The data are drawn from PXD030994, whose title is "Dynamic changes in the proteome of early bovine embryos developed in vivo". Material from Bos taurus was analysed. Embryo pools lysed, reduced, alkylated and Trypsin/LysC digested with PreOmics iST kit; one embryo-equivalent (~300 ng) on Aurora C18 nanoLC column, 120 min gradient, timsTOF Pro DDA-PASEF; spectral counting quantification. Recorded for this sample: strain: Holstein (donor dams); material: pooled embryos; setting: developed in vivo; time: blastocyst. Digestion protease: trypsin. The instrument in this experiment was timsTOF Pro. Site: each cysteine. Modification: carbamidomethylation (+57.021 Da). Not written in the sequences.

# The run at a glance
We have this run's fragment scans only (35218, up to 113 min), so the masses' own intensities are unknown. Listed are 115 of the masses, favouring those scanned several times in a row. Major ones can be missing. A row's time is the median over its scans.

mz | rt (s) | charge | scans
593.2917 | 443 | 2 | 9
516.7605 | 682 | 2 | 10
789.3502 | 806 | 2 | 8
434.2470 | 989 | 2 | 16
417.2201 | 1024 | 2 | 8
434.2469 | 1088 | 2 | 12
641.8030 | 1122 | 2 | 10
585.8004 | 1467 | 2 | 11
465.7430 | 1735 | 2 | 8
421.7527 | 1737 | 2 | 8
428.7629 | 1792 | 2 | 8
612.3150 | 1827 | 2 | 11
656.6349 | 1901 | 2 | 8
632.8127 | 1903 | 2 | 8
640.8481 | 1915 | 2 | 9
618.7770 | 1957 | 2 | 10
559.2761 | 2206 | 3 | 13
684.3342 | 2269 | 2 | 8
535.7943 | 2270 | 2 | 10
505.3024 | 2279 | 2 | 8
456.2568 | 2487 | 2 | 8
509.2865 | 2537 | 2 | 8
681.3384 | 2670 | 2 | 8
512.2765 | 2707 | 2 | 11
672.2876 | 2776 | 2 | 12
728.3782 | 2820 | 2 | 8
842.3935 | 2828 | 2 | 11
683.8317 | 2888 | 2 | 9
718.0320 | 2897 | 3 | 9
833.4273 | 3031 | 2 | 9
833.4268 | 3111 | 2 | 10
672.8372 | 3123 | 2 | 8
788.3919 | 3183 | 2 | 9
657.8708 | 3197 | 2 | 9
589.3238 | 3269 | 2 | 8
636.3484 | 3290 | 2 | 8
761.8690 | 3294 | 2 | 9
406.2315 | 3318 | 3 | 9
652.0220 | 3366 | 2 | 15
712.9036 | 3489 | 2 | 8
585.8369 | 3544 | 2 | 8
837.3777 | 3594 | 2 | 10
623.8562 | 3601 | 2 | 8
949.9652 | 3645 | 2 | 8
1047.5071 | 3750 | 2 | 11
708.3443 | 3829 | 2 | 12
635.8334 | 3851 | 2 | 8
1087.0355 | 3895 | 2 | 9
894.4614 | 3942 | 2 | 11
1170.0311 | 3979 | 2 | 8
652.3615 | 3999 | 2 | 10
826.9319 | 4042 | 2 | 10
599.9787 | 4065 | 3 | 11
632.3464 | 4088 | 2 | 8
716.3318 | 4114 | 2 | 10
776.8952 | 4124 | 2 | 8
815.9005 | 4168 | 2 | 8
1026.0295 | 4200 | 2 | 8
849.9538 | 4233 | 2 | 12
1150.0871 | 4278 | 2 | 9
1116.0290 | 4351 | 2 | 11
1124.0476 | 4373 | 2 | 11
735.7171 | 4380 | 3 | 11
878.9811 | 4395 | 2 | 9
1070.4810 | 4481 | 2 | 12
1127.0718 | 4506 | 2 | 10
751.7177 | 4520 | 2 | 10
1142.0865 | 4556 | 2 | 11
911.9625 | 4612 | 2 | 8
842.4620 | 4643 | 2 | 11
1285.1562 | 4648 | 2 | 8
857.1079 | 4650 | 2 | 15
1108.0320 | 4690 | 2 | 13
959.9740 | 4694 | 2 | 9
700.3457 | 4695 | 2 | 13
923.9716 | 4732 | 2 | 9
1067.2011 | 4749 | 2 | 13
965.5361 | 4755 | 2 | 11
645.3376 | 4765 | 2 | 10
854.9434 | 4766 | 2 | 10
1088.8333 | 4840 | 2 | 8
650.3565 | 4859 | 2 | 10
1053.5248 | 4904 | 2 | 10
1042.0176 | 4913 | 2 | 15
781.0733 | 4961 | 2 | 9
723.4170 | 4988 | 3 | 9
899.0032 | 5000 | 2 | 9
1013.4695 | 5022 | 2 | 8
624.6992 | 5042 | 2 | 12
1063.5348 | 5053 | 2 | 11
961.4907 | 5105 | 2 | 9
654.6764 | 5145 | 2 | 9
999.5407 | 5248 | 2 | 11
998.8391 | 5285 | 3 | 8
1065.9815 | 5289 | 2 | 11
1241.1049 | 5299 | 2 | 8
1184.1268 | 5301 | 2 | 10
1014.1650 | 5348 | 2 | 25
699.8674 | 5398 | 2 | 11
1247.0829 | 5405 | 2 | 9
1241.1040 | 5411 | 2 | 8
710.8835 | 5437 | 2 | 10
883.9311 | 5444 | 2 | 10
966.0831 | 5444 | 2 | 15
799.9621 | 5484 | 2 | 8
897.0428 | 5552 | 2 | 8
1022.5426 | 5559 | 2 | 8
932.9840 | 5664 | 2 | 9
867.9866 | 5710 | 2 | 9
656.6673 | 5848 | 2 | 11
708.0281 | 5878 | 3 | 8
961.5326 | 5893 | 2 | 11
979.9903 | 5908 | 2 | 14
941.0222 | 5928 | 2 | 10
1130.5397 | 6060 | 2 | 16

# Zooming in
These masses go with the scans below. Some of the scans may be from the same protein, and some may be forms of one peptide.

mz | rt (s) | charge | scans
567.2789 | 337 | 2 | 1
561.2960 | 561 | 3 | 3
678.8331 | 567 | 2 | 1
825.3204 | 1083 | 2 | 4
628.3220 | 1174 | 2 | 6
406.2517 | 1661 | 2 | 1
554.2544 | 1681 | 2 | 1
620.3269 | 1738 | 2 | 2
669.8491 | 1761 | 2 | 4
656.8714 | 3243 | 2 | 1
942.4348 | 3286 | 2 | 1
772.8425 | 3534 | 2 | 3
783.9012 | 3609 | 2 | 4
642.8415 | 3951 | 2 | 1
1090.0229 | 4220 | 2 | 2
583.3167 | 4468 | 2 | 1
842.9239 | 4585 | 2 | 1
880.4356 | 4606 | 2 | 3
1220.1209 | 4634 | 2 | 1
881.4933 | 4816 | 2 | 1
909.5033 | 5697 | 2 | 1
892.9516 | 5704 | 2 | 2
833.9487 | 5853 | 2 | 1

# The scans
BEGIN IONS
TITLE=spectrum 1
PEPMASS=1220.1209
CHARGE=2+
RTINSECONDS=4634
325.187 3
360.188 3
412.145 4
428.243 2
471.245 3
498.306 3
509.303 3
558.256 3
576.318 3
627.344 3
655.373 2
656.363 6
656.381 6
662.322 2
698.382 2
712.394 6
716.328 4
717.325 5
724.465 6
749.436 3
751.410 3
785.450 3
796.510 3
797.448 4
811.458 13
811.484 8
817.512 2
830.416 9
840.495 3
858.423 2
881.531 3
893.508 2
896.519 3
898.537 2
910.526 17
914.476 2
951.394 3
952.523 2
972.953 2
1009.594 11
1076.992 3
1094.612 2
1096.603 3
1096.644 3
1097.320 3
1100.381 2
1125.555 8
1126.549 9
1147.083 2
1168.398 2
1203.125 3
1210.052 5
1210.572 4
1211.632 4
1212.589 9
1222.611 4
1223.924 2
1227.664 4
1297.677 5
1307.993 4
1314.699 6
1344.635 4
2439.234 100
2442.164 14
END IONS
Proposed peptides:
#1 IAALQSAGVVVSMSPAQLGTTM(ox)YK (0.90)
Explained peaks:
y_4: 558.256
y_6: 716.328
y_10: 1125.555
y_11: 1212.589
b_7: 655.373
b_8: 712.394
b_9: 811.458
b_10: 910.526
b_11: 1009.594
b_12: 1096.644
b_13: 1227.664
b_14: 1314.699
b_10-NH3: 893.508
b_14-NH3: 1297.677
precursor-NH3^2+: 1211.632
precursor: 2439.234
y_10 M+1: 1126.549

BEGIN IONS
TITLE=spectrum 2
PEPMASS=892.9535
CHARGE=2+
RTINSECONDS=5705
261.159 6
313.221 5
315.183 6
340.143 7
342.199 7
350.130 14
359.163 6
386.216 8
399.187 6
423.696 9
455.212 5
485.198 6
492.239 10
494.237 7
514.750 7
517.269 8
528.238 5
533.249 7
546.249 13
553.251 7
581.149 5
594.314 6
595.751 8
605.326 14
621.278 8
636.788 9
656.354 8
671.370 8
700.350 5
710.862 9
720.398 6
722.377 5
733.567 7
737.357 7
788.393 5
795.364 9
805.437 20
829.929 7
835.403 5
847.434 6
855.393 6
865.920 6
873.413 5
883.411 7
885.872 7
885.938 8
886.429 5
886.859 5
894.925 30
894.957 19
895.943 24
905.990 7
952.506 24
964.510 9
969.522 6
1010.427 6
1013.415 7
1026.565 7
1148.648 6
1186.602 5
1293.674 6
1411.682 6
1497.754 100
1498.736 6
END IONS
Proposed peptides:
#1 TSVPVDSFFSLLTSER (0.90)
Explained peaks:
y_4: 492.239
y_5: 605.326
y_7: 805.437
y_8: 952.506
y_10: 1186.602
y_13: 1497.754
b_12: 1293.674
internal-PVDS: 399.187

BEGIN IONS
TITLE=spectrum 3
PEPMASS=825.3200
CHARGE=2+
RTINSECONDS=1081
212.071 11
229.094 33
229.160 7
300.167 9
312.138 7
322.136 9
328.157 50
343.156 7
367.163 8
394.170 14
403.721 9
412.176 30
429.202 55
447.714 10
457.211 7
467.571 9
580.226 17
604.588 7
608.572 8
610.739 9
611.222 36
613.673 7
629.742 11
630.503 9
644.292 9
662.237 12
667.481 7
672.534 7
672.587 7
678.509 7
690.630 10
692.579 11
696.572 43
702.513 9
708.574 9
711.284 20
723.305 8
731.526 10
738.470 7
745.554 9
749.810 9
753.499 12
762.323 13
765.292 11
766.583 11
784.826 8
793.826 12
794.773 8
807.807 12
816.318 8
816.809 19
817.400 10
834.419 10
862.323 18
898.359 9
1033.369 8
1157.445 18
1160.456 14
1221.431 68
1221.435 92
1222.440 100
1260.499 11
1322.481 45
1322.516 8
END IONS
Proposed peptides: unidentified

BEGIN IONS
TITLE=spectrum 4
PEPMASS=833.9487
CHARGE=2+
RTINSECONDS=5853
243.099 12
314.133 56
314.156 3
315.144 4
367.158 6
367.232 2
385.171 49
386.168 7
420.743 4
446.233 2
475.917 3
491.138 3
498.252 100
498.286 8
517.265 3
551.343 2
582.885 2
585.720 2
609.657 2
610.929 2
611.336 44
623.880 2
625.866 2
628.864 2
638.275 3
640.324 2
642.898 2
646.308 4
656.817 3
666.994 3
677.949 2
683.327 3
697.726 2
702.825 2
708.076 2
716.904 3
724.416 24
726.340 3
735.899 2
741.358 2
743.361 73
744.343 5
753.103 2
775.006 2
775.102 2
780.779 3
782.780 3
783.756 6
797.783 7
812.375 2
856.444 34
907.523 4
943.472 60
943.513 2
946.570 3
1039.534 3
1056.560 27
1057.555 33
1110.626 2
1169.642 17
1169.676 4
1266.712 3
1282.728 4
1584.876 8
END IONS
Proposed peptides:
#1 (ac)-AEAALLLSLPEAAAER (0.99)
Explained peaks:
y_4: 446.233
y_5: 517.265
y_6: 646.308
y_7: 743.361
y_8: 856.444
y_9: 943.472
y_10: 1056.560
y_11: 1169.642
y_12: 1282.728
b_2: 243.099
b_3: 314.133
b_4: 385.171
b_5: 498.252
b_6: 611.336
b_7: 724.416
y_7-NH3: 726.340
y_10-NH3: 1039.534
b_4-H2O: 367.158
y_10 M+1: 1057.555

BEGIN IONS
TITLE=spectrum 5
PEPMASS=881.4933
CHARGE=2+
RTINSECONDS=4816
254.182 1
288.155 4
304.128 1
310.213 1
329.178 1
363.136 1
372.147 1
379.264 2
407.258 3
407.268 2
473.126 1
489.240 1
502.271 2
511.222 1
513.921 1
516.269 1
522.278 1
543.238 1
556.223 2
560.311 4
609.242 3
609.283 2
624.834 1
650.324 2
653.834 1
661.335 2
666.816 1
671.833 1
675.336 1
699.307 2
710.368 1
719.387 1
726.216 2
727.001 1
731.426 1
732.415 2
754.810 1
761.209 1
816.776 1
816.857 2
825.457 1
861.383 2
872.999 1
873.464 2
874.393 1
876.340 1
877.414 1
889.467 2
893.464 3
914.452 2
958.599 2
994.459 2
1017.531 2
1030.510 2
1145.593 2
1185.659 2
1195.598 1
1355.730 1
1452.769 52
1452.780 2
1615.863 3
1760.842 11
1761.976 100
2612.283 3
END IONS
Proposed peptides:
#1 LPVPPLQQTLDHYLK (0.90)
Explained peaks:
y_4: 560.311
y_5: 675.336
y_7: 889.467
y_8: 1017.531
y_9: 1145.593
y_11: 1355.730
y_12: 1452.780
b_3: 310.213
b_4: 407.268
b_14: 1615.863
b_11-NH3: 1185.659
precursor-NH3^2+: 872.999
precursor: 1761.976

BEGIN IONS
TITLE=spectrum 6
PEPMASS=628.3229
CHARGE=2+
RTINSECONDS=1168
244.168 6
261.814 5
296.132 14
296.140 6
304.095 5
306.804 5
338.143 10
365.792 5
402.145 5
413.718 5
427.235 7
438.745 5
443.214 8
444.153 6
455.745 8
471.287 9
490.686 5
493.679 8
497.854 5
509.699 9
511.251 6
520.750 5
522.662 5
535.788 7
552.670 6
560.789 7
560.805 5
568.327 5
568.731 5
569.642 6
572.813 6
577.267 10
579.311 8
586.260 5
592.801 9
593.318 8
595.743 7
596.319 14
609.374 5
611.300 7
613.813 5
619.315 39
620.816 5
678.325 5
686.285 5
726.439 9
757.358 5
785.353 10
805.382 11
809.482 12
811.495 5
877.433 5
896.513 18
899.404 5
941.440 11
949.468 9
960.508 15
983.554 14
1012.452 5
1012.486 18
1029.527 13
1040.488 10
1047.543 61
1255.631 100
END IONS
Proposed peptides:
#1 AHSSM(ox)VGVNLPK (0.99)
Explained peaks:
y_4: 471.287
y_7: 726.439
y_9: 960.508
y_10: 1047.543
y_11^2+: 592.801
b_3: 296.132
b_7: 686.285
b_8: 785.353
b_10: 1012.486
y_8-CH4SO: 809.482
y_9-CH4SO: 896.513
y_10-H2O: 1029.527
y_11-CH4SO^2+: 560.805
a_8: 757.358
precursor-CH4SO^2+: 596.319
precursor-H2O^2+: 619.315
precursor: 1255.631

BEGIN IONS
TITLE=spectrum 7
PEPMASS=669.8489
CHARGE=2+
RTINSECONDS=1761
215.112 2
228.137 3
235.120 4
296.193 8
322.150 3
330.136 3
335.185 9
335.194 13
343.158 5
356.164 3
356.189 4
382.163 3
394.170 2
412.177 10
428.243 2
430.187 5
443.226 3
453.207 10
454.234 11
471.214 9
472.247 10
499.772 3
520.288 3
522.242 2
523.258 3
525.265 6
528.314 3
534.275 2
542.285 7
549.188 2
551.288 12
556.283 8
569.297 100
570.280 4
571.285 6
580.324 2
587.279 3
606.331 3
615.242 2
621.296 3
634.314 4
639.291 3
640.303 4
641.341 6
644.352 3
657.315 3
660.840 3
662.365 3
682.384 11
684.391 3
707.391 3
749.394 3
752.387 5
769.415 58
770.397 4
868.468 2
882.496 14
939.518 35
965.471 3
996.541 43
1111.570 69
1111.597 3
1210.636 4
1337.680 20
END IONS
Proposed peptides:
#1 GAVDGGLSIPHSTK (0.99)
Explained peaks:
y_3: 335.194
y_4: 472.247
y_5: 569.297
y_6: 682.384
y_7: 769.415
y_8: 882.496
y_9: 939.518
y_10: 996.541
y_11: 1111.570
y_11^2+: 556.283
y_12: 1210.636
y_13^2+: 641.341
b_3: 228.137
b_4: 343.158
b_7: 570.280
b_8: 657.315
b_9: 770.397
y_4-H2O: 454.234
y_5-H2O: 551.288
b_5-H2O: 382.163
b_9-H2O: 752.387
a_7: 542.285
precursor-H2O^2+: 660.840
internal-PHS: 322.150

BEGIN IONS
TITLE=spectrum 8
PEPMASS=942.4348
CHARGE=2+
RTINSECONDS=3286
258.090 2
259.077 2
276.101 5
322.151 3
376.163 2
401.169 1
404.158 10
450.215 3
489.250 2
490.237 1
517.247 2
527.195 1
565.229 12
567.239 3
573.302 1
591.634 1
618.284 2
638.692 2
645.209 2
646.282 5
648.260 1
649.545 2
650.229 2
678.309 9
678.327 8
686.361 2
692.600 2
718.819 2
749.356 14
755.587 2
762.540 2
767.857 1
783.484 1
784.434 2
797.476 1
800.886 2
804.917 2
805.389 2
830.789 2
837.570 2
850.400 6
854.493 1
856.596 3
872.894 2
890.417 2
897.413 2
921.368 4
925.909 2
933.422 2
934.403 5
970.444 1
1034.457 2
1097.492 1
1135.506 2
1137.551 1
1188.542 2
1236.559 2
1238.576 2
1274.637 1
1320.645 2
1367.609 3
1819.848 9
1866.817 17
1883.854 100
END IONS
Proposed peptides:
#1 MQQLEQM(diox)LTALDQM(ox)R (0.85)
Explained peaks:
y_2: 322.151
y_3: 450.215
y_4: 565.229
y_5: 678.327
y_6: 749.356
y_7: 850.400
b_7: 921.368
b_8: 1034.457
b_9: 1135.506
y_10-H2O: 1236.559
b_10-H2O: 1188.542
precursor-H2O^2+: 933.422
precursor: 1883.854

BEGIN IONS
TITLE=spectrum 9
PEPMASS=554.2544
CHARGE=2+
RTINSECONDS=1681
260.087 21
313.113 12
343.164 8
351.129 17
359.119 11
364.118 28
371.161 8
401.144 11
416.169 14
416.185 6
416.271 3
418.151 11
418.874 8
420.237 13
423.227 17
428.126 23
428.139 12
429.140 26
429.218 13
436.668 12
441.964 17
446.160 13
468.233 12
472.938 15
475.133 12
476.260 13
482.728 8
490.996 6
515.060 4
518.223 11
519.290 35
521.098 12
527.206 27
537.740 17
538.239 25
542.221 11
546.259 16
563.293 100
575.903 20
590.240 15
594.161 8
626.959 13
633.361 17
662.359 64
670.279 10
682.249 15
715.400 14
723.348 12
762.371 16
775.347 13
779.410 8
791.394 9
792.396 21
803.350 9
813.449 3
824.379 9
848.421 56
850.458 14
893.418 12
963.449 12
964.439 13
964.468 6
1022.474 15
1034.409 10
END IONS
Proposed peptides:
#1 SGDGEVSGLMR (0.99)
Explained peaks:
y_4: 476.260
y_5: 563.293
y_6: 662.359
y_7: 791.394
y_8: 848.421
y_9: 963.449
b_3: 260.087
y_5-NH3: 546.259
b_5-H2O: 428.139
b_6-H2O: 527.206
internal-GDGE: 359.119

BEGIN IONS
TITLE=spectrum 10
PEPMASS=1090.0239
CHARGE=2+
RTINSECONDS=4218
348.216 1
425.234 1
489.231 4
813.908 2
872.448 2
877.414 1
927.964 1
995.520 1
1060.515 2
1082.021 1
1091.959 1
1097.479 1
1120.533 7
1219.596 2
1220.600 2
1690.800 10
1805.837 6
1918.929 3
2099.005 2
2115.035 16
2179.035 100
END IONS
Proposed peptides:
#1 M(ox)LLDPMGGIVM(diox)TNDGNAILR (0.25)
#2 M(ox)LLDPM(diox)GGIVMTNDGNAILR (0.10)
Same sequence; the site is what is uncertain.
Explained peaks for the leading candidate:
y_8: 872.448
y_16: 1690.800
y_17: 1805.837
y_18: 1918.929
b_4: 489.231
b_4-CH4SO: 425.234
precursor: 2179.035

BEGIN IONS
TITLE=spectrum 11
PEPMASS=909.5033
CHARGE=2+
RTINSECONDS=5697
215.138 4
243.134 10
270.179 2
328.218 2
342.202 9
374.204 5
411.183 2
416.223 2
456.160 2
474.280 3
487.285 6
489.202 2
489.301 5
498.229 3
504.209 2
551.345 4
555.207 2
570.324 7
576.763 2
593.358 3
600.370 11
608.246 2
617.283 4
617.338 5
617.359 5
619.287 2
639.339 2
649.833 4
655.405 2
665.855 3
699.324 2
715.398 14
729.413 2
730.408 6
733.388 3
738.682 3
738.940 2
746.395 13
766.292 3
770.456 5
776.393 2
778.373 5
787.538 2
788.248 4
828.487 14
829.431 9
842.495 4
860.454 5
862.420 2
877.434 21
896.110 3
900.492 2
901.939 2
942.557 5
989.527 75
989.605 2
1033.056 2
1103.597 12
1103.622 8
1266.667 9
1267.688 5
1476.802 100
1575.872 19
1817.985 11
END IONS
Proposed peptides:
#1 IEVPLYLLMEQTQLK (0.99)
Explained peaks:
y_4: 489.301
y_5: 617.359
y_6: 746.395
y_7: 877.434
y_9: 1103.622
y_10: 1266.667
y_12: 1476.802
y_13: 1575.872
b_2: 243.134
b_3: 342.202
b_6: 715.398
b_7: 828.487
y_12-NH3^2+: 730.408
a_2: 215.138
precursor-H2O^2+: 900.492
internal-PLY: 374.204
internal-PLYL: 487.285
internal-PLYLL: 600.370

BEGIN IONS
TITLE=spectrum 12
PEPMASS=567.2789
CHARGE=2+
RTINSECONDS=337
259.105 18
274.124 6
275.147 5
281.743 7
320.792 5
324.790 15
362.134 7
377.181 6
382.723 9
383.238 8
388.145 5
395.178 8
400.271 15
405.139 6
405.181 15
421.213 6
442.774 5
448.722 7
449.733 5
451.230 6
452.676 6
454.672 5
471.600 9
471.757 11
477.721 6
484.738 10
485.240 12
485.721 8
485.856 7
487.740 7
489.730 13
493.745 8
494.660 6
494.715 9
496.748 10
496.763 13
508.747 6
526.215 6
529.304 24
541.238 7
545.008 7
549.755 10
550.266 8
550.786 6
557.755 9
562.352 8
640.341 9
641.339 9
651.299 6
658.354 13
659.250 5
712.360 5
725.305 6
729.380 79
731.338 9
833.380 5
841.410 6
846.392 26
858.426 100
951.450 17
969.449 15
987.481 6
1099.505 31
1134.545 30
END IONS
Proposed peptides:
#1 FQEAEERPK (0.99)
Explained peaks:
y_3: 400.271
y_4: 529.304
y_5: 658.354
y_6: 729.380
y_7: 858.426
y_8^2+: 493.745
b_3: 405.181
y_3-NH3: 383.238
y_5-H2O: 640.341
y_6-NH3: 712.360
y_7-NH3: 841.410
y_7-NH3^2+: 421.213
y_8-H2O^2+: 484.738
y_8-NH3^2+: 485.240
b_2-NH3: 259.105
b_3-NH3: 388.145
b_8-H2O: 969.449
b_8-NH3^2+: 485.721
a_3: 377.181

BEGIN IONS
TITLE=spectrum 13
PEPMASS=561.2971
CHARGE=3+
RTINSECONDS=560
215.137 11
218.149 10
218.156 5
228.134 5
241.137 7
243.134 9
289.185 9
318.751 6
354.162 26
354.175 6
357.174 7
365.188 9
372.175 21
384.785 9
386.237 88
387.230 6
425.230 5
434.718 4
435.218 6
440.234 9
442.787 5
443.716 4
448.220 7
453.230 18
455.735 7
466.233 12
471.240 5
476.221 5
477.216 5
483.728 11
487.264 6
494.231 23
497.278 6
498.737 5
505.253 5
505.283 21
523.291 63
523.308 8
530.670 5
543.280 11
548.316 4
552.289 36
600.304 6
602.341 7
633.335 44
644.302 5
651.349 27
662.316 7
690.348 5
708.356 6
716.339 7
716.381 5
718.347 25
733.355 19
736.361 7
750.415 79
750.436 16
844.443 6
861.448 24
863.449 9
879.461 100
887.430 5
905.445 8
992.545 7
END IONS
Proposed peptides: none found

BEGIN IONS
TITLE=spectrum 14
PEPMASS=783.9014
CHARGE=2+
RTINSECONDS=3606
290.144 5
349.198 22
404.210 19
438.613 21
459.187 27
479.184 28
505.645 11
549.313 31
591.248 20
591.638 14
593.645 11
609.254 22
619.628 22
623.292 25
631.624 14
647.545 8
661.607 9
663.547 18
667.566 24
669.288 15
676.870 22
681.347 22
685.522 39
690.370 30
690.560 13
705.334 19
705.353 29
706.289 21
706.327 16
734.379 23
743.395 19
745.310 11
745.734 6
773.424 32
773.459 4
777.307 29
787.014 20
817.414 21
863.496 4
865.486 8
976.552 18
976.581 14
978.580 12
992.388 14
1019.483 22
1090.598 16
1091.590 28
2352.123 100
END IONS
Proposed peptides:
#1 DTM(ox)LNIINSSITTK (0.90)
Explained peaks:
y_8: 863.496
y_9: 976.581
y_10: 1090.598
b_5: 591.248
b_7: 817.414
b_4-H2O: 459.187

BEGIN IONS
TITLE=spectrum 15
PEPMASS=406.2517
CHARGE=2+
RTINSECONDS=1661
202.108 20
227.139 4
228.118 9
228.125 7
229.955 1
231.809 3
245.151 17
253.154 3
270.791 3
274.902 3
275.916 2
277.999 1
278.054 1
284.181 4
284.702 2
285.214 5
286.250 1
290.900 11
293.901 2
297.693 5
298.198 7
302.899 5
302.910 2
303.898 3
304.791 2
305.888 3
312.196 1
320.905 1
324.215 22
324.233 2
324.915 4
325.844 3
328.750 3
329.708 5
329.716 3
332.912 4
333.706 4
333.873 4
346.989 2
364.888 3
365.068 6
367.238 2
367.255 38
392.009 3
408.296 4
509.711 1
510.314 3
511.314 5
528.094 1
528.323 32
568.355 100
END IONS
Proposed peptides:
#1 ALVLGNPK (0.55)
Explained peaks:
y_5: 528.323
b_6: 568.355
y_2-NH3: 227.139

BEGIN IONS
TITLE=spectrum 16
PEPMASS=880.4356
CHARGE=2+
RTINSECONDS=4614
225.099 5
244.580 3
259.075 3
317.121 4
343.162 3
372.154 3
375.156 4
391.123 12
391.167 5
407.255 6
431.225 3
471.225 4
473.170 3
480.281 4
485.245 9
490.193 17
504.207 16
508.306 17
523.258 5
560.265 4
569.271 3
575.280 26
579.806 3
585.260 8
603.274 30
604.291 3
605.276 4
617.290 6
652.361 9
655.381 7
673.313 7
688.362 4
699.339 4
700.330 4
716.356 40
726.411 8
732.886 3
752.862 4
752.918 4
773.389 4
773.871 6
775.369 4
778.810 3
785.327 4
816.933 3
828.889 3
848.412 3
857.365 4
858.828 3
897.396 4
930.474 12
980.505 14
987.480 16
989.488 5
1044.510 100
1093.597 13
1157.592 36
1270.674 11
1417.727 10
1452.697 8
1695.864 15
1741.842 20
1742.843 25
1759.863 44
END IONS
Proposed peptides:
#1 VNEM(ox)IIGGGM(ox)AFTFLK (0.99)
Explained peaks:
y_3: 407.255
y_4: 508.306
y_5: 655.381
y_6: 726.411
y_8: 930.474
y_9: 987.480
y_10: 1044.510
y_11: 1157.592
y_12: 1270.674
y_13: 1417.727
y_14^2+: 773.871
b_3: 343.162
b_4: 490.193
b_5: 603.274
b_6: 716.356
b_7: 773.389
y_9-H2O^2+: 485.245
y_10-CH4SO: 980.505
y_11-CH4SO: 1093.597
b_4-NH3: 473.170
b_5-H2O: 585.260
b_6-CH4SO: 652.361
b_6-NH3: 699.339
a_5: 575.280
a_6: 688.362
precursor: 1759.863
internal-NEM(ox): 391.123
internal-M(ox)IIG: 431.225
internal-NEM(ox)I: 504.207

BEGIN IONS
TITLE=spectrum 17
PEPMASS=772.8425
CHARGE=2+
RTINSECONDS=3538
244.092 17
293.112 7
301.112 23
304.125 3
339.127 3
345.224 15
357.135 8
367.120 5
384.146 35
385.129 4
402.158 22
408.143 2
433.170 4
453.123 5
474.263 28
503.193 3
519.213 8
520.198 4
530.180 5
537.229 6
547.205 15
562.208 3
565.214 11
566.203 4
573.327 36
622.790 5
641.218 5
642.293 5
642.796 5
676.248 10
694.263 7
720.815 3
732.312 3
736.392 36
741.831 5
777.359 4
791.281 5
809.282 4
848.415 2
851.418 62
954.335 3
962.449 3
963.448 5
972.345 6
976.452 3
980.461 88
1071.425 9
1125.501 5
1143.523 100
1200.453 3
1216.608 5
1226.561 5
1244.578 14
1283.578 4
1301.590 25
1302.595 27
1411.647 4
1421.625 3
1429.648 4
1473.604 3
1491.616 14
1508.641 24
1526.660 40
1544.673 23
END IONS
Proposed peptides:
#1 DQGTYEDYVEGLR (0.99)
Explained peaks:
y_3: 345.224
y_4: 474.263
y_5: 573.327
y_6: 736.392
y_7: 851.418
y_8: 980.461
y_9: 1143.523
y_10: 1244.578
y_10^2+: 622.790
y_11: 1301.590
y_12: 1429.648
b_2: 244.092
b_3: 301.112
b_4: 402.158
b_5: 565.214
b_6: 694.263
b_7: 809.282
b_8: 972.345
b_9: 1071.425
b_10: 1200.453
y_8-H2O: 962.449
y_8-NH3: 963.448
y_9-H2O: 1125.501
y_10-H2O: 1226.561
y_11-H2O: 1283.578
y_11-H2O^2+: 642.293
y_11-NH3^2+: 642.796
y_12-H2O: 1411.647
b_4-H2O: 384.146
b_4-NH3: 385.129
b_5-H2O: 547.205
b_6-H2O: 676.248
b_7-H2O: 791.281
b_8-H2O: 954.335
a_5: 537.229
precursor: 1544.673
internal-YE: 293.112
y_11 M+1: 1302.595

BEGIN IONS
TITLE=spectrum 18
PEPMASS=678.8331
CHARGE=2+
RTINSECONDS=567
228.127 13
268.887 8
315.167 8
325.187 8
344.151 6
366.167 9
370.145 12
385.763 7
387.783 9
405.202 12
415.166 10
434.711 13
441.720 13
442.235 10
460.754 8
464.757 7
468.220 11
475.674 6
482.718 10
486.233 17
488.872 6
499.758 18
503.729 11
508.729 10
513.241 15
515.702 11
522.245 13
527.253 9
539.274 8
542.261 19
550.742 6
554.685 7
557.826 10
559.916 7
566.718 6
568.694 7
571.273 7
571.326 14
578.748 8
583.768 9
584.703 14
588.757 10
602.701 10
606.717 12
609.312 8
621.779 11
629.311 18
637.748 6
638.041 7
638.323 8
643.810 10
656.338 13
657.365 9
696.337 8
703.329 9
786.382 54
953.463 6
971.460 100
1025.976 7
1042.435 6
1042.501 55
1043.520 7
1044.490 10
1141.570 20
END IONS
Proposed peptides:
#1 SQVAGQMLHGGGSK (0.90)
Explained peaks:
y_5: 405.202
y_6: 542.261
y_8: 786.382
y_10: 971.460
y_10^2+: 486.233
y_11: 1042.501
y_12: 1141.570
b_3: 315.167
b_6: 571.273
y_7-NH3: 638.323
y_10-H2O: 953.463
y_11-NH3^2+: 513.241
b_9-NH3^2+: 468.220

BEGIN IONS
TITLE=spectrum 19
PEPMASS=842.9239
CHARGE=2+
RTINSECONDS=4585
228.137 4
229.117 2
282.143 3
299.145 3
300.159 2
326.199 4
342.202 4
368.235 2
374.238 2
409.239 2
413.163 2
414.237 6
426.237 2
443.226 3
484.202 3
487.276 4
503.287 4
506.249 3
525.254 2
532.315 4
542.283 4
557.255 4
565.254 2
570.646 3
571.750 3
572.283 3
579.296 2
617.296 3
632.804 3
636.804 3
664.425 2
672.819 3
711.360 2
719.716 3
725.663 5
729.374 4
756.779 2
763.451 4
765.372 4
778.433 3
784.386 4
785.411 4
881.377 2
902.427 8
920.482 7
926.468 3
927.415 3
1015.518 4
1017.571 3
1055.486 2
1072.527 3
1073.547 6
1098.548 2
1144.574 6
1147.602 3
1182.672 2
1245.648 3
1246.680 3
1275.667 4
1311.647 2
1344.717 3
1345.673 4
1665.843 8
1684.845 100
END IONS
Proposed peptides:
#1 DILAEAGLHFDELNK (0.99)
Explained peaks:
y_3: 374.238
y_4: 503.287
y_6: 765.372
y_7: 902.427
y_8: 1015.518
y_9: 1072.527
y_10^2+: 572.283
y_11^2+: 636.804
y_14^2+: 785.411
b_2: 229.117
b_3: 342.202
b_5: 542.283
b_9: 920.482
b_12: 1311.647
precursor: 1684.845

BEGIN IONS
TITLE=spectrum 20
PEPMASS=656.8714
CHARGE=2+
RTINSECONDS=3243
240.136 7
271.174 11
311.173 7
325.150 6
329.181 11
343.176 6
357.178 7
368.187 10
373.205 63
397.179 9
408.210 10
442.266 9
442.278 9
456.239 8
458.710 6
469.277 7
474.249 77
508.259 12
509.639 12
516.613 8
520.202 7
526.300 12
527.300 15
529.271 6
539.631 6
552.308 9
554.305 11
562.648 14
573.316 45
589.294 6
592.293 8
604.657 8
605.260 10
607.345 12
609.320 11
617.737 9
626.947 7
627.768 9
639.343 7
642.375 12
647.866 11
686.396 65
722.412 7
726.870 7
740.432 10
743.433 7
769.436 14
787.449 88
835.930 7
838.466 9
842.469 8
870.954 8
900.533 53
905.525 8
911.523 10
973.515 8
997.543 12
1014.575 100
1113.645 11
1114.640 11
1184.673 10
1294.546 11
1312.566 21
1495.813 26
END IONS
Proposed peptides:
#1 GAAVNLTLVTPEK (0.99)
Explained peaks:
y_3: 373.205
y_4: 474.249
y_5: 573.316
y_6: 686.396
y_7: 787.449
y_8: 900.533
y_9: 1014.575
y_10: 1113.645
y_11: 1184.673
b_6: 526.300
b_8: 740.432
y_4-H2O: 456.239
y_7-H2O: 769.436
y_8-NH3^2+: 442.266
y_9-NH3: 997.543
b_7-H2O: 609.320
b_8-H2O: 722.412
precursor-H2O^2+: 647.866
internal-NLT: 329.181
y_10 M+1: 1114.640

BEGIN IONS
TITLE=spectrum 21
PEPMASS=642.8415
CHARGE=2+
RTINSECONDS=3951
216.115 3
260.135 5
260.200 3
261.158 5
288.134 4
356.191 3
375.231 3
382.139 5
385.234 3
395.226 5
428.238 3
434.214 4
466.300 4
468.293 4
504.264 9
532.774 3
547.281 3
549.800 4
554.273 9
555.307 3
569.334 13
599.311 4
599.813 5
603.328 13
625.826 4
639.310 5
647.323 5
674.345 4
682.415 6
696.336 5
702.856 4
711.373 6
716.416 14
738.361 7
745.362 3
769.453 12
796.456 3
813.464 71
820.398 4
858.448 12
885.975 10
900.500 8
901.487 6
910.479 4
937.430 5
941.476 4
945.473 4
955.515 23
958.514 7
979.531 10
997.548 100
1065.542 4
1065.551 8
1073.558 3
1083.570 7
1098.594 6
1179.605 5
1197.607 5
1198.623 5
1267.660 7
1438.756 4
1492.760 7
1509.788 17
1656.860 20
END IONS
Proposed peptides:
#1 WTPSPLVEDLK (0.99)
Explained peaks:
y_2: 260.200
y_3: 375.231
y_4: 504.264
y_5: 603.328
y_6: 716.416
y_7: 813.464
y_8: 900.500
y_9: 997.548
y_10: 1098.594
y_10^2+: 549.800
b_2: 288.134
b_8: 910.479
y_7-NH3: 796.456
y_9-H2O: 979.531
a_2: 260.135
internal-PSPL: 395.226

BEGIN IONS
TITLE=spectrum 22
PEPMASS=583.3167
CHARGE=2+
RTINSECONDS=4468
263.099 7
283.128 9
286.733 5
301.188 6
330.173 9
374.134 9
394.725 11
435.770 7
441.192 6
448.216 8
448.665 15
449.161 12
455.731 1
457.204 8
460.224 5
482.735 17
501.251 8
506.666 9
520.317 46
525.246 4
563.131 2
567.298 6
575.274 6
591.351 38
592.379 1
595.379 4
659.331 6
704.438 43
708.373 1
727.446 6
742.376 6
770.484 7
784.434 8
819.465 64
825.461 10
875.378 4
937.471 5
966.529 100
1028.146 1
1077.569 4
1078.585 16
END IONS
Proposed peptides:
#1 AQFDLAFVVR (0.99)
Explained peaks:
y_4: 520.317
y_5: 591.351
y_6: 704.438
y_7: 819.465
y_8: 966.529
b_5: 575.274
y_9-NH3: 1077.569
internal-FD: 263.099

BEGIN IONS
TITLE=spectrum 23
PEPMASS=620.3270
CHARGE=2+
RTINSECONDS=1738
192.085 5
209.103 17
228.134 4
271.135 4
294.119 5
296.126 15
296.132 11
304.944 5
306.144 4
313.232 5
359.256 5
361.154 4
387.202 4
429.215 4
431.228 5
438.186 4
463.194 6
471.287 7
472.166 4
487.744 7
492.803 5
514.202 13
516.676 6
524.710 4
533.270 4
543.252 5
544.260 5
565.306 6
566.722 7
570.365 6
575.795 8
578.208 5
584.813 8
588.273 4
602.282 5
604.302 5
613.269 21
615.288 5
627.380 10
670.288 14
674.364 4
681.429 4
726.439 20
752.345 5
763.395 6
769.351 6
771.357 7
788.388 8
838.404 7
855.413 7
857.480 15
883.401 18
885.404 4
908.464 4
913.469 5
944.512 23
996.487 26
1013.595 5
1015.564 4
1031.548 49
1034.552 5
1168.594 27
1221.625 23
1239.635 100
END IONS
Relative to scan 6, the neutral mass is about 15.99 Da lighter. Recurring here: scan 6's b_3, y_4 and y_7. Shifted by that mass: scan 6's b_7 to 670.288, b_8 to 769.351, b_10 to 996.487, y_9 to 944.512, y_10 to 1031.548.
Proposed peptides:
#1 AHSSMVGVNLPK (0.99)
Explained peaks:
y_4: 471.287
y_5: 570.365
y_6: 627.380
y_7: 726.439
y_8: 857.480
y_9: 944.512
y_10: 1031.548
y_11: 1168.594
y_11^2+: 584.813
b_2: 209.103
b_3: 296.132
b_5: 514.202
b_6: 613.269
b_7: 670.288
b_8: 769.351
b_9: 883.401
b_10: 996.487
y_11-H2O^2+: 575.795
precursor: 1239.635
internal-GVN: 271.135
internal-MVGV: 387.202

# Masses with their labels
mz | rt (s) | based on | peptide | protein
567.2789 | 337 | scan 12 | FQEAEERPK | HSPH1
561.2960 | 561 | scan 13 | unassigned | -
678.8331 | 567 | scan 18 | SQVAGQMLHGGGSK | CRAT
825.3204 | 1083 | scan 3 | unassigned | -
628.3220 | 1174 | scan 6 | AHSSM(ox)VGVNLPK | PGK1
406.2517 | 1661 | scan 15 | ALVLGNPK (uncertain) | a variant or close relative of MYL6, if the peptide is right
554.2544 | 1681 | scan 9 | SGDGEVSGLMR | TRIM28
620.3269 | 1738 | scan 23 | AHSSMVGVNLPK | PGK1
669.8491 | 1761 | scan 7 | GAVDGGLSIPHSTK | RPL5
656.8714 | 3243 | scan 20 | GAAVNLTLVTPEK | SLC25A22
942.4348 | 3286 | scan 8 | MQQLEQM(diox)LTALDQM(ox)R | STAT3
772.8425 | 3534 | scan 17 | DQGTYEDYVEGLR | MYL6
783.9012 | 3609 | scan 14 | DTM(ox)LNIINSSITTK | CCT3
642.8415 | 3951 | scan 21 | WTPSPLVEDLK | Acyl-CoA dehydrogenase family member 10 (A0AAA9TJ26)
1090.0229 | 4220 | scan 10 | M(ox)LLDPMGGIVM(diox)TNDGNAILR (only a guess) | CCT3, if the peptide is right
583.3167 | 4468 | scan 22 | AQFDLAFVVR | PLOD1
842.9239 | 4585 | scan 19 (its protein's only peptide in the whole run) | DILAEAGLHFDELNK | IFT20 (rests on one peptide)
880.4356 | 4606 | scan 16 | VNEM(ox)IIGGGM(ox)AFTFLK | PGK1
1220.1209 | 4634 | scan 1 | IAALQSAGVVVSMSPAQLGTTM(ox)YK | SUCLG1
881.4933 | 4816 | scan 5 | LPVPPLQQTLDHYLK | CRAT
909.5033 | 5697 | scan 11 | IEVPLYLLMEQTQLK | HSPH1
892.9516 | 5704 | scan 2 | TSVPVDSFFSLLTSER | Acyl-CoA dehydrogenase family member 10 (A0AAA9TJ26)
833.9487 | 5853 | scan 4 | (ac)-AEAALLLSLPEAAAER | COG3

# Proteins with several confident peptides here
- Scans 2 and 21: 2 peptides of Acyl-CoA dehydrogenase family member 10 (LOC511425, A0AAA9TJ26). These scans cover residues 181-196 and 757-767 of its 1121 residues.
- Scans 5 and 18: 2 peptides of Carnitine O-acetyltransferase (CRAT, Q08DN5). These scans cover residues 38-52 and 302-315 of its 626 residues.
- Scans 6, 16 and 23: 2 peptides of Phosphoglycerate kinase 1 (PGK1, Q3T0P6). These scans cover residues 172-183 and 231-246 of its 417 residues.
- Scans 11 and 12: 2 peptides of Heat shock protein 105 kDa (HSPH1, Q0IIM3). These scans cover residues 317-331 and 707-715 of its 859 residues.